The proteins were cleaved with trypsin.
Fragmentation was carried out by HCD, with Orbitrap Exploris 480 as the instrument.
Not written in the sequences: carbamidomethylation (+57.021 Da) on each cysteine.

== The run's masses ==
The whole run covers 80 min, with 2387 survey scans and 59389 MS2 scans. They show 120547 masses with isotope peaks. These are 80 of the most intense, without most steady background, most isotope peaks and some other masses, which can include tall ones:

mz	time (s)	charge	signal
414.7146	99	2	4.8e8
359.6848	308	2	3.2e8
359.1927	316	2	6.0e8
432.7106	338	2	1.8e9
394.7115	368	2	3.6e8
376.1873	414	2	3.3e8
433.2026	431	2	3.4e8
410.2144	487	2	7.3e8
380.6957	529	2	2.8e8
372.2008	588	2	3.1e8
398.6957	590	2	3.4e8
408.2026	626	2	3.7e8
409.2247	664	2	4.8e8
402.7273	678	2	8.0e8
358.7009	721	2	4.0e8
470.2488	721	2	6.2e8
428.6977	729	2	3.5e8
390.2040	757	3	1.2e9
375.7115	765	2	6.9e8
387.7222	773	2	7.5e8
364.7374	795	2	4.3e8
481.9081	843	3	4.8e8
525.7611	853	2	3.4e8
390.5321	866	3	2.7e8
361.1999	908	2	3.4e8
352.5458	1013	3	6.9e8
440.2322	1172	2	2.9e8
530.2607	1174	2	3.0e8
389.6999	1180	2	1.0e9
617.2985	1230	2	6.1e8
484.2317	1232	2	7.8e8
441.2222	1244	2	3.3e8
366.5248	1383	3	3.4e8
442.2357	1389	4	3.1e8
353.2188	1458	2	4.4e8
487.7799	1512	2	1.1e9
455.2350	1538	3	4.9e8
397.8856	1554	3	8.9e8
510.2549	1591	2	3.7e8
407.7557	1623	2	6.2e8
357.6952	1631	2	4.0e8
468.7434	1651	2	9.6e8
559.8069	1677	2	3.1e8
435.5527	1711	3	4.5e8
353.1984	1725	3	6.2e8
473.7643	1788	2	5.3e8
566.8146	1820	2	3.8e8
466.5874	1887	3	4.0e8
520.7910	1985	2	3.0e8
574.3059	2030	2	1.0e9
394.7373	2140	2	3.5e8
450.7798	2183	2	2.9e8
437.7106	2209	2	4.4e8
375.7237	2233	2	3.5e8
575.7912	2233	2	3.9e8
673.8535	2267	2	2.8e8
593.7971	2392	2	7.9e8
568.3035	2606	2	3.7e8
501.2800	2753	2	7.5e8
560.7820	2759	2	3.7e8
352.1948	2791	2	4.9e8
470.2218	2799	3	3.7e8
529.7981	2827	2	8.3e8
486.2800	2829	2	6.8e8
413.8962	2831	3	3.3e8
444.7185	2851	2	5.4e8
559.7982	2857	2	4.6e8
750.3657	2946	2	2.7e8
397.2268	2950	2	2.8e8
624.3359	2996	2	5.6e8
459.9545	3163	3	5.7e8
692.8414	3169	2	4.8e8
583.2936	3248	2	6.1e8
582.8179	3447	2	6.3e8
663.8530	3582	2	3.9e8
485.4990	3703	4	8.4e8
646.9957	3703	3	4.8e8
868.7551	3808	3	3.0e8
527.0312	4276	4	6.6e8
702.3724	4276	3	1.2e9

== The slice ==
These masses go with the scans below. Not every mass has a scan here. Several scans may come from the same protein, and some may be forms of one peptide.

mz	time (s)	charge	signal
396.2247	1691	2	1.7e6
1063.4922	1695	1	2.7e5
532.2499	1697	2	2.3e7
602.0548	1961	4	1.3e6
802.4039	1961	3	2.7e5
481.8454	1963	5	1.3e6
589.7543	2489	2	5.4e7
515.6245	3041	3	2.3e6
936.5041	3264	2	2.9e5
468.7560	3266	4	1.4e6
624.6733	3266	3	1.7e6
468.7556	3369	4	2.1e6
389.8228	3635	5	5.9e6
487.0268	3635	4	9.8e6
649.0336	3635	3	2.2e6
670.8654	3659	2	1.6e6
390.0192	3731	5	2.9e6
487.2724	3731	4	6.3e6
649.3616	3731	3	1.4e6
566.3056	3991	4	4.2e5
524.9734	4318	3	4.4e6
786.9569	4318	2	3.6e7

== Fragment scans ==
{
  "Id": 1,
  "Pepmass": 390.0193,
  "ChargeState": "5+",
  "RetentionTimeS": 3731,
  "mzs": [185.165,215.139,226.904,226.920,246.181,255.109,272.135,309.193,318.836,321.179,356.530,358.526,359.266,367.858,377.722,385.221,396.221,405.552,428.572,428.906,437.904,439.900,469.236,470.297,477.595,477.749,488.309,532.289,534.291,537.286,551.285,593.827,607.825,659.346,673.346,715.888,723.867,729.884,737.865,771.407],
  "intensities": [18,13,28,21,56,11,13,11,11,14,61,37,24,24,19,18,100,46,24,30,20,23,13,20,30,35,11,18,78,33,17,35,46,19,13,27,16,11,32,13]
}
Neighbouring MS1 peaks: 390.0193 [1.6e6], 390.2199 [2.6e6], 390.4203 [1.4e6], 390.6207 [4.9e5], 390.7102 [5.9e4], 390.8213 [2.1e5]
Annotated peaks: 534.291 [b8^2+], 356.530 [b8^3+], 246.181 [y2], 607.825 [b9^2+], 405.552 [b9^3+], 715.888 [y11-H2O^2+], 359.266 [y3], 470.297 [y4-H2O], 437.904 [b10^3+], 385.221 [b3], 532.289 [int. N(+0.98)RIF], 729.884 [b11^2+], 488.309 [y4]
Candidates, best first:
#1 IN(+0.98)RIFHERFPFELVK 95%

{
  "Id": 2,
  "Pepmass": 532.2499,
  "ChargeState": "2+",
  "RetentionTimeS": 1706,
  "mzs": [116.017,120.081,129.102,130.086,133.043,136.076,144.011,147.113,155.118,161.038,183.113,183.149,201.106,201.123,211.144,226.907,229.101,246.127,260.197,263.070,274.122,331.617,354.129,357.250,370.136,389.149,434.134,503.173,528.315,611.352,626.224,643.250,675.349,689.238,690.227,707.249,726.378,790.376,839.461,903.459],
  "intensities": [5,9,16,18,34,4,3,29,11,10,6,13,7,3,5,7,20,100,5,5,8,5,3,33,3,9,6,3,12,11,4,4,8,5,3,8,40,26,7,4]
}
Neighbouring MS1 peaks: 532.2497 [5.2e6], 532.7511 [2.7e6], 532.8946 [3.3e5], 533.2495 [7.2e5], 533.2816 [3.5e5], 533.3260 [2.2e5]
Annotated peaks: 246.127 [a2], 133.043 [a1], 357.250 [y3], 147.113 [y1], 790.376 [y7], 130.086 [y1-NH3], 129.102 [y1-H2O], 183.149 [int. IP-CO], 389.149 [b3], 675.349 [y6], 274.122 [b2], 707.249 [b6], 434.134 [int. DGTC], 211.144 [int. IP], 689.238 [b6-H2O], 903.459 [y8]
Candidates, best first:
#1 CLDGTCIPK 95%

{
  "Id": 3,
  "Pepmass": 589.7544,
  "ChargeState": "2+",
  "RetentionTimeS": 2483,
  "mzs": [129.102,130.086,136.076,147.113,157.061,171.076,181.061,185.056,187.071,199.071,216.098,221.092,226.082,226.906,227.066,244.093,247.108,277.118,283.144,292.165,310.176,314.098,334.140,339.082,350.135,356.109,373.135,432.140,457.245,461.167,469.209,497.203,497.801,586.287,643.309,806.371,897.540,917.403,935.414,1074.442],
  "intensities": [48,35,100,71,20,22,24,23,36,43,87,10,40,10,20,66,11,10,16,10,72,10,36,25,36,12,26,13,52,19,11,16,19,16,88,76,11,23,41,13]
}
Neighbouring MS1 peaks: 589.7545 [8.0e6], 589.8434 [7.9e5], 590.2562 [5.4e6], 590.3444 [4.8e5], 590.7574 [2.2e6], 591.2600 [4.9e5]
Annotated peaks: 136.076 [imm. Y], 643.309 [y5], 216.098 [a2], 806.371 [y6], 310.176 [y2], 147.113 [y1], 244.093 [b2], 457.245 [y3], 129.102 [y1-H2O], 935.414 [y7], 226.082 [b2-H2O], 334.140 [int. GEF], 350.135 [int. EYG], 187.071 [int. GE], 130.086 [y1-NH3], 373.135 [b3], 917.403 [y7-H2O], 227.066 [b2-NH3], 497.203 [int. YGEF], 586.287 [y4], 356.109 [b3-NH3], 277.118 [int. EF], 292.165 [y2-H2O], 221.092 [int. YG]
Candidates, best first:
#1 NEEYGEFYK 99%

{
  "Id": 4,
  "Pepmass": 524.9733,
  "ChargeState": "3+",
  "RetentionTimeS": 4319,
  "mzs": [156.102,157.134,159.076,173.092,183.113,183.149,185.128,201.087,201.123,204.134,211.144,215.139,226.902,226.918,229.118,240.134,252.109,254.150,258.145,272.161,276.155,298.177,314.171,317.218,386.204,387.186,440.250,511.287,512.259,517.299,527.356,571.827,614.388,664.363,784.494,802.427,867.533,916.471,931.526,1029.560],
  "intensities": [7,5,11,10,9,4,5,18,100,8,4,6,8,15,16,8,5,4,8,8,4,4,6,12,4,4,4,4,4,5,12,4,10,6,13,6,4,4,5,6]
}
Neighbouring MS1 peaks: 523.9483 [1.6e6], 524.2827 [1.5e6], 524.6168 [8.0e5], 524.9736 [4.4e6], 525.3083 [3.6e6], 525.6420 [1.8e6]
Annotated peaks: 784.494 [y8], 317.218 [y3], 527.356 [y5], 159.076 [b2], 614.388 [y6], 204.134 [y2], 258.145 [int. ASV], 240.134 [int. ASV-H2O], 272.161 [b3], 931.526 [y9], 254.150 [b3-H2O], 298.177 [int. LSP], 867.533 [y9-CH4SO], 511.287 [b6-H2O]
Candidates, best first:
#1 SALASVIM(+15.99)GLSPILGK 99%

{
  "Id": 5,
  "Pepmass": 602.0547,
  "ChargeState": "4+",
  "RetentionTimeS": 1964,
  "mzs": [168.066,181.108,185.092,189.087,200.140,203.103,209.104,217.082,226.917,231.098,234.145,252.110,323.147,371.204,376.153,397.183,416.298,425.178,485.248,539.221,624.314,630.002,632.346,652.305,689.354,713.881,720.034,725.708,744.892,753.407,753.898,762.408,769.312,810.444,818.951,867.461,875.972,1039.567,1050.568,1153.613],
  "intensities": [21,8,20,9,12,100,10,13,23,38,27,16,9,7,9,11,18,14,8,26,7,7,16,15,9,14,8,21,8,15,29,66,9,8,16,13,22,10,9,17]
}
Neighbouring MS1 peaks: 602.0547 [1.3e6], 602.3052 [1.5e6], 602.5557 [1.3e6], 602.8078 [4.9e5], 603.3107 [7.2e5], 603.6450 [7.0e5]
Annotated peaks: 203.103 [a2], 762.408 [y13^2+], 231.098 [b2], 753.898 [y13-NH3^2+], 234.145 [y2], 875.972 [y15^2+], 725.708 [y19^3+], 252.110 [int. HN], 818.951 [y14^2+], 632.346 [y11^2+], 753.407 [y13-H2O^2+], 713.881 [y12^2+], 425.178 [int. SEAH], 217.082 [int. ES], 867.461 [y15-NH3^2+], 209.104 [int. AH], 323.147 [int. AHN], 769.312 [b7], 1050.568 [y9], 376.153 [b7-H2O^2+], 189.087 [int. ES-CO], 485.248 [y4], 810.444 [y14-NH3^2+], 181.108 [int. AH-CO], 371.204 [y3], 630.002 [y16^3+]
Candidates, best first:
#1 TESEAHNLPYGRPQVLQNHSK 99%

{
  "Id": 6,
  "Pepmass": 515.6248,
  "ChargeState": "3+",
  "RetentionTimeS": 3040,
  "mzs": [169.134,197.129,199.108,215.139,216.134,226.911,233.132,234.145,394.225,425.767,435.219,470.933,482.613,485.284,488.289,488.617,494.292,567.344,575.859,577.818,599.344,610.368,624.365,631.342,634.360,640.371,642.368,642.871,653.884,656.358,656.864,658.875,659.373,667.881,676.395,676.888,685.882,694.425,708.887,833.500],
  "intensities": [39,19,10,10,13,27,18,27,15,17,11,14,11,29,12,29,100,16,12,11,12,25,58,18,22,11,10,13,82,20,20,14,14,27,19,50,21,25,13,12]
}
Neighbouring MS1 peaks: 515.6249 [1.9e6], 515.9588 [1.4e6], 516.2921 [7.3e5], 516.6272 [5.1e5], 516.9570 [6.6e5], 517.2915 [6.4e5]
Annotated peaks: 494.292 [parent-CH4SO^3+], 234.145 [y2], 694.425 [b6-CH4SO], 634.360 [y11-NH3^2+], 656.864 [b11^2+ isotope], 656.358 [b11^2+], 197.129 [b2-CH4SO], 233.132 [a2], 631.342 [y6], 394.225 [y7^2+], 216.134 [y2-H2O], 642.871 [y11^2+], 599.344 [b10^2+], 577.818 [y10-NH3^2+], 435.219 [y4]
Candidates, best first:
#1 M(+15.99)LIRLDRPVSNSK 99%

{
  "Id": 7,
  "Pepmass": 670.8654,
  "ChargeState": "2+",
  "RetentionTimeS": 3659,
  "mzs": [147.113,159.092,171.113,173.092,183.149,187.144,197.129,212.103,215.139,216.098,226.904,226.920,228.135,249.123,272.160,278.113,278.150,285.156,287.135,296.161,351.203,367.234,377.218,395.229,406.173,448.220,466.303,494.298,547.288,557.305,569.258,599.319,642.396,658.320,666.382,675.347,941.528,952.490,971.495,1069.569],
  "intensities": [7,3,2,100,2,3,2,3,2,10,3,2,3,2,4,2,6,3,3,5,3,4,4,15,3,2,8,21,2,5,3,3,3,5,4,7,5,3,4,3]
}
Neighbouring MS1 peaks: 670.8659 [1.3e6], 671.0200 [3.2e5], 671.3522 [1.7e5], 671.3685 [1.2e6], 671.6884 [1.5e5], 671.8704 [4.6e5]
Annotated peaks: 173.092 [y2], 494.298 [int. PPTVV], 395.229 [int. PPTV], 675.347 [b6], 278.150 [int. PPT-H2O], 658.320 [b6-NH3], 296.161 [int. PPT], 272.160 [y3], 666.382 [y7], 285.156 [int. GIN], 952.490 [b9-H2O], 406.173 [int. NYQ], 228.135 [int. IN], 1069.569 [b10], 547.288 [b5], 197.129 [int. VP], 278.113 [int. NY], 448.220 [int. GINY], 171.113 [int. GI]
Candidates, best first:
#1 VGINYQPPTVVPG 75%

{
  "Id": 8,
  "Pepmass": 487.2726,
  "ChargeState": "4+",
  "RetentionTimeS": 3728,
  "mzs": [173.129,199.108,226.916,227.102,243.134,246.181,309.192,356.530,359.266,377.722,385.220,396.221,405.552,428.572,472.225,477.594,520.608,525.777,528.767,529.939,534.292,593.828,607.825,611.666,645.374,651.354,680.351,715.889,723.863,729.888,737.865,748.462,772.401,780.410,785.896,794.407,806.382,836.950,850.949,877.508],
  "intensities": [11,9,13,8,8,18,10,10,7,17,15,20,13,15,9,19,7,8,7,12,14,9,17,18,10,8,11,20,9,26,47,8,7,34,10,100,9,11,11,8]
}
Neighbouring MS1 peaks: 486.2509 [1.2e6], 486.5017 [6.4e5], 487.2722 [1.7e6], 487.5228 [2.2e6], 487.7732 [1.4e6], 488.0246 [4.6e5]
Same neutral mass as scan 1, in a different charge state and at about the same time. Shared peaks include scan 1's b3, b8^2+, b8^3+, b9^2+, b9^3+, b11^2+, y2 and y3.
Annotated peaks: 794.407 [b12^2+], 729.888 [b11^2+], 715.889 [y11-H2O^2+], 611.666 [y14^3+], 246.181 [y2], 607.825 [b9^2+], 385.220 [b3], 534.292 [b8^2+], 405.552 [b9^3+], 529.939 [b12^3+], 850.949 [b13^2+], 645.374 [b5], 356.530 [b8^3+], 785.896 [b12-NH3^2+], 651.354 [y10^2+], 525.777 [b8-NH3^2+], 243.134 [int. EL], 359.266 [y3]
Candidates, best first:
#1 IN(+0.98)RIFHERFPFELVK 95%

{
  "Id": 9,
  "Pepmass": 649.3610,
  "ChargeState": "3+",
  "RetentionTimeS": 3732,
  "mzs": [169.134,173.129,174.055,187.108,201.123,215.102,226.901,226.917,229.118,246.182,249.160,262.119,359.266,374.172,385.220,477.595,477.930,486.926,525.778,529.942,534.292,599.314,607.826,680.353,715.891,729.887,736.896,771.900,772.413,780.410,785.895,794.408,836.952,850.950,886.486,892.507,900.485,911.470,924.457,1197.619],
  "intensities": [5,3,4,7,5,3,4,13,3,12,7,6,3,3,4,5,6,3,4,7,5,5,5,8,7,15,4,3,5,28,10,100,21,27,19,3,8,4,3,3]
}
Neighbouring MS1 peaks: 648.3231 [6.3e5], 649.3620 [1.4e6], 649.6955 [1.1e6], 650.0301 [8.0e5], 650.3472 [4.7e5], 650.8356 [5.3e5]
The same neutral mass as scan 8, in a different charge state and at about the same time. Recurring here: that scan's b3, b8^2+, b9^2+, b11^2+, b12^2+, b13^2+, y2 and y3.
Annotated peaks: 794.408 [b12^2+], 850.950 [b13^2+], 729.887 [b11^2+], 246.182 [y2], 785.895 [b12-NH3^2+], 900.485 [b14^2+], 715.891 [y11-H2O^2+], 534.292 [b8^2+], 607.826 [b9^2+], 201.123 [a2], 599.314 [b9-NH3^2+], 525.778 [b8-NH3^2+], 385.220 [b3], 911.470 [b7], 359.266 [y3], 374.172 [int. PFE], 229.118 [b2], 1197.619 [b9-NH3]
Candidates, best first:
#1 IN(+0.98)RIFHERFPFELVK 95%

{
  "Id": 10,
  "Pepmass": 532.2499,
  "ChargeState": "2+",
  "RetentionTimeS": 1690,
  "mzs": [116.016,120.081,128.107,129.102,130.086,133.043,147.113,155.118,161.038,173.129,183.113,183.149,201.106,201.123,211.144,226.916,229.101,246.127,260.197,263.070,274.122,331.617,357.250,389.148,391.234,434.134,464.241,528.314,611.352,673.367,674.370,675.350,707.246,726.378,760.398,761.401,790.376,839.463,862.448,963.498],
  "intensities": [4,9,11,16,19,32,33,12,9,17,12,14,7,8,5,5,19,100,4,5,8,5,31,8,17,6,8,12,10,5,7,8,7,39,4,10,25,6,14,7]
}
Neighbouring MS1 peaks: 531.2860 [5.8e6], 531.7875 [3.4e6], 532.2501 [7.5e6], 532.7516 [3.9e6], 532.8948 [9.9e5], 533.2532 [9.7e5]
The same precursor as scan 2 and at about the same time. Shared peaks include that scan's b2, b3, b6, y1, y3, y6 and y7.
Annotated peaks: 246.127 [a2], 147.113 [y1], 133.043 [a1], 357.250 [y3], 790.376 [y7], 130.086 [y1-NH3], 129.102 [y1-H2O], 183.149 [int. IP-CO], 274.122 [b2], 389.148 [b3], 675.350 [y6], 707.246 [b6], 434.134 [int. DGTC], 211.144 [int. IP]
Candidates, best first:
#1 CLDGTCIPK 90%

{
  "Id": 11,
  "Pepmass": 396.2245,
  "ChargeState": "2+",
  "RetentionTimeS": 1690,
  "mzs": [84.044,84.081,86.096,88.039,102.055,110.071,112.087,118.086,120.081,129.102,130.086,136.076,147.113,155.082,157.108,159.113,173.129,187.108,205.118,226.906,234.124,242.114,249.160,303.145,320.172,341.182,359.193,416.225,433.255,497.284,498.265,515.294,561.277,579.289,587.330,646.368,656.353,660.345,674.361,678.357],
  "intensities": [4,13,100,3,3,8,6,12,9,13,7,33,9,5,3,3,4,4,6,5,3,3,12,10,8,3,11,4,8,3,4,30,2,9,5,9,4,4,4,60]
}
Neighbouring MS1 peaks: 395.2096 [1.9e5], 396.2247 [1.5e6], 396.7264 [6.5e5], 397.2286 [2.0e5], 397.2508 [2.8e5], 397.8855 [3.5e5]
Annotated peaks: 86.096 [imm. L/I], 678.357 [y6], 136.076 [imm. Y], 515.294 [y5], 249.160 [a2], 118.086 [y1], 359.193 [y4], 646.368 [a6], 433.255 [b3], 320.172 [int. YR], 205.118 [y2], 112.087 [imm. R-NH3], 587.330 [b5], 155.082 [int. PG], 674.361 [b6], 498.265 [y5-NH3], 656.353 [b6-H2O], 416.225 [b3-NH3], 660.345 [y6-H2O], 187.108 [y2-H2O], 242.114 [int. PGS], 341.182 [y4-H2O], 497.284 [y5-H2O]
Candidates, best first:
#1 LYRPGSV 98%

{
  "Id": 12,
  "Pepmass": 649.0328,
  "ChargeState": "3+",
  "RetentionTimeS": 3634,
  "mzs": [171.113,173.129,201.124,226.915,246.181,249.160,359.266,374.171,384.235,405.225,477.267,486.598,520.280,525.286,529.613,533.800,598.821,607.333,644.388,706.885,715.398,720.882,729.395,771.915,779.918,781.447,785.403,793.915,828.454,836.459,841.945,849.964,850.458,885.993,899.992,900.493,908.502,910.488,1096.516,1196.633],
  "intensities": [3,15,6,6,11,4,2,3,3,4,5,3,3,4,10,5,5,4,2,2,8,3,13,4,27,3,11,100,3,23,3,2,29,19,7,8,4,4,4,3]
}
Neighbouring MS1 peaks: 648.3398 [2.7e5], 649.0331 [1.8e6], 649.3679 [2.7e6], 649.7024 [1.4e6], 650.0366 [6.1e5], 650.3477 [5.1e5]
Against scan 1, the neutral mass is about 0.98 Da lighter. The peaks in common include scan 1's y2 and y3. Moved by the same mass, divided by the ion's charge: scan 1's b3 to 384.235, b8^2+ to 533.800, b9^2+ to 607.333, b11^2+ to 729.395.
Annotated peaks: 793.915 [b12^2+], 850.458 [b13^2+], 729.395 [b11^2+], 785.403 [b12-NH3^2+], 246.181 [y2], 900.493 [b14^2+ isotope], 715.398 [y6-NH3], 899.992 [b14^2+], 533.800 [b8^2+], 598.821 [b9-NH3^2+], 607.333 [b9^2+], 910.488 [b7], 525.286 [b8-NH3^2+], 720.882 [b11-NH3^2+], 841.945 [b13-NH3^2+], 374.171 [int. PFE], 1196.633 [b9-NH3], 384.235 [b3], 781.447 [b6], 644.388 [b5], 359.266 [y3]
Candidates, best first:
#1 INRIFHERFPFELVK 90%
#2 INRIFHERFPFEIVK 5%
I/L variants: identical fragment masses.

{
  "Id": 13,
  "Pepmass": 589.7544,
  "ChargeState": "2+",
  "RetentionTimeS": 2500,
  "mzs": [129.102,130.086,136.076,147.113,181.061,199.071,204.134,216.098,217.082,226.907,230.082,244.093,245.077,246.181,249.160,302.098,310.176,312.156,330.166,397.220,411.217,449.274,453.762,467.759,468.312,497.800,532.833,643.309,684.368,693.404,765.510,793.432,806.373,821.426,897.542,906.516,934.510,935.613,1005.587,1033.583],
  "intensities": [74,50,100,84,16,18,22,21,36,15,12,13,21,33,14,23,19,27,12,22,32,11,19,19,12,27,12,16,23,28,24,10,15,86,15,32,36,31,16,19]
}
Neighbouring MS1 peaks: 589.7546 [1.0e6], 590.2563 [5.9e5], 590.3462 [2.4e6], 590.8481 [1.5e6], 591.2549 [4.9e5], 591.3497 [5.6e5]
The same precursor as scan 3 and at about the same time. Shared peaks include scan 3's b2, y1, y2, y5 and y6.
Annotated peaks: 136.076 [imm. Y], 147.113 [y1], 129.102 [y1-H2O], 130.086 [y1-NH3], 216.098 [a2], 310.176 [y2], 643.309 [y5], 806.373 [y6], 244.093 [b2]
Candidates, best first:
#1 NEEYGEFYK 99%

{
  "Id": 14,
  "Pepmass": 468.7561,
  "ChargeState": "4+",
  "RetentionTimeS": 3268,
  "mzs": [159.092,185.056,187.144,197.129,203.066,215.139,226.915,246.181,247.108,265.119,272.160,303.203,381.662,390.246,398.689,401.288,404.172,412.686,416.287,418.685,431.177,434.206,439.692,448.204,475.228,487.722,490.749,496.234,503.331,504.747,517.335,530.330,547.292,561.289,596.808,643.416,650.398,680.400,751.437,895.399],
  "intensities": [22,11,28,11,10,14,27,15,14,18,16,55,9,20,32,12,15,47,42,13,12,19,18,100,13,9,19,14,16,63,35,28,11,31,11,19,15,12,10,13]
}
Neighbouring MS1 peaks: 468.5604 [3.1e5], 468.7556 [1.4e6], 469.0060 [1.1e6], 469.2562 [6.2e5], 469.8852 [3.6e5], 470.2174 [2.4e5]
Annotated peaks: 448.204 [b8^2+], 504.747 [b9^2+], 303.203 [y3], 412.686 [b7^2+], 416.287 [y4], 517.335 [y5], 561.289 [b10^2+], 187.144 [int. TL-CO], 439.692 [b8-NH3^2+], 265.119 [int. YT], 272.160 [int. TLG], 404.172 [b7-NH3^2+], 246.181 [y2], 215.139 [int. TL], 496.234 [b9-NH3^2+], 247.108 [int. YT-H2O], 895.399 [b8], 680.400 [y6], 596.808 [b11^2+], 197.129 [int. TL-H2O], 751.437 [y7]
Candidates, best first:
#1 N(+0.98)GQTREHALLAYTLGVK 90%
#2 NGQ(+0.98)TREHALLAYTLGVK 10%
Same sequence; the site is what is uncertain.

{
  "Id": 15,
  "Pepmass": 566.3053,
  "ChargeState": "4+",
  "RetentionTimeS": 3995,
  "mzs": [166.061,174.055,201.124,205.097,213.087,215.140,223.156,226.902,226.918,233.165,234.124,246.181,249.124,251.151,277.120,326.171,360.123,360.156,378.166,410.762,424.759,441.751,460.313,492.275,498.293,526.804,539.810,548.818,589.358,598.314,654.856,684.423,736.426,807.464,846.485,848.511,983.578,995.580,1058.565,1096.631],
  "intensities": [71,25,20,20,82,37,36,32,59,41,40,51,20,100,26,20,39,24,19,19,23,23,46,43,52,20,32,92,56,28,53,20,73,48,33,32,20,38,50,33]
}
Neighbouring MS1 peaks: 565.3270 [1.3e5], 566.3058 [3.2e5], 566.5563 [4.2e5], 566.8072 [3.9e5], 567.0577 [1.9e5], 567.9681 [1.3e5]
Annotated peaks: 251.151 [b2], 548.818 [b10^2+], 213.087 [int. PD], 736.426 [y6], 589.358 [y5], 654.856 [b12^2+], 498.293 [b9^2+], 246.181 [y2], 807.464 [y7], 460.313 [y4], 360.123 [int. PDM(+15.99)], 995.580 [b9], 215.140 [int. TI], 223.156 [a2], 1096.631 [b10], 539.810 [b10-H2O^2+], 848.511 [b8], 277.120 [int. FE], 360.156 [int. FET-H2O], 424.759 [b8^2+], 249.124 [int. FT], 378.166 [int. FET]
Candidates, best first:
#1 IHGIRTGLFTPDM(+15.99)AFETIVK 99%

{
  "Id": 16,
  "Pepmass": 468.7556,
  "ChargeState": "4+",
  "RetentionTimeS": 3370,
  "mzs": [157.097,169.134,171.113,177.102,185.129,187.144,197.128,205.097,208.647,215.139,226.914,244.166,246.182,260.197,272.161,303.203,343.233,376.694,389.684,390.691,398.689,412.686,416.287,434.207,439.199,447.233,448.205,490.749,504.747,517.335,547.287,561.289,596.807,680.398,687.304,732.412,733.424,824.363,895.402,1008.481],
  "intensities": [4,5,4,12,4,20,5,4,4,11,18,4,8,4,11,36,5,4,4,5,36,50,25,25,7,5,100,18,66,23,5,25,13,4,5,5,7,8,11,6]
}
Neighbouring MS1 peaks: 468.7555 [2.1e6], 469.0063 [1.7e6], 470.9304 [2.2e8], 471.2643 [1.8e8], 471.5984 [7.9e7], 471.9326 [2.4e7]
The same precursor as scan 14, but 2 min later. The peaks in common include that scan's b9^2+, b10^2+, b11^2+, y2, y3, y4, y5 and y6.
Annotated peaks: 448.205 [b8^2+], 504.747 [b9^2+], 412.686 [b7^2+], 303.203 [y3], 416.287 [y4], 561.289 [b10^2+], 517.335 [y5], 187.144 [int. TL-CO], 596.807 [b11^2+], 895.402 [b8], 272.161 [int. TLG], 215.139 [int. TL], 246.182 [y2], 824.363 [b7], 439.199 [b8-H2O^2+], 733.424 [y7-H2O], 1008.481 [b9], 687.304 [b6], 197.128 [int. TL-H2O], 680.398 [y6], 157.097 [int. GV], 185.129 [int. AL], 208.647 [y4^2+], 171.113 [int. LG]
Candidates, best first:
#1 N(+0.98)GQTREHALLAYTLGVK 90%
#2 NGQ(+0.98)TREHALLAYTLGVK 5%
Same sequence; the site is what is uncertain.

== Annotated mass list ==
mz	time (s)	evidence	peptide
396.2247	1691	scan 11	LYRPGSV
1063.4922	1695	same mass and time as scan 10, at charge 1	CLDGTCIPK
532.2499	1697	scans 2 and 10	CLDGTCIPK
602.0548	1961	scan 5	TESEAHNLPYGRPQVLQNHSK
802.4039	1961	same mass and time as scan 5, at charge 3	TESEAHNLPYGRPQVLQNHSK
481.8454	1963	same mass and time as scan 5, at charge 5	TESEAHNLPYGRPQVLQNHSK
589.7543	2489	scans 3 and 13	NEEYGEFYK
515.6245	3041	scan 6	M(+15.99)LIRLDRPVSNSK
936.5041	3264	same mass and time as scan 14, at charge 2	N(+0.98)GQTREHALLAYTLGVK (site uncertain)
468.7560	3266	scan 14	N(+0.98)GQTREHALLAYTLGVK (site uncertain)
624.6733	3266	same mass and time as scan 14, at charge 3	N(+0.98)GQTREHALLAYTLGVK (site uncertain)
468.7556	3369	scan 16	N(+0.98)GQTREHALLAYTLGVK (site uncertain)
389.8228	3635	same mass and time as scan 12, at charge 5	INRIFHERFPFELVK
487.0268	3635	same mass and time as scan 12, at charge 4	INRIFHERFPFELVK
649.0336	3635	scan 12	INRIFHERFPFELVK
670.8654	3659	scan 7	VGINYQPPTVVPG (uncertain)
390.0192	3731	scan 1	IN(+0.98)RIFHERFPFELVK
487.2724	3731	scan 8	IN(+0.98)RIFHERFPFELVK
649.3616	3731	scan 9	IN(+0.98)RIFHERFPFELVK
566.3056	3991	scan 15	IHGIRTGLFTPDM(+15.99)AFETIVK
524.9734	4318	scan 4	SALASVIM(+15.99)GLSPILGK
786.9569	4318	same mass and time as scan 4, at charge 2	SALASVIM(+15.99)GLSPILGK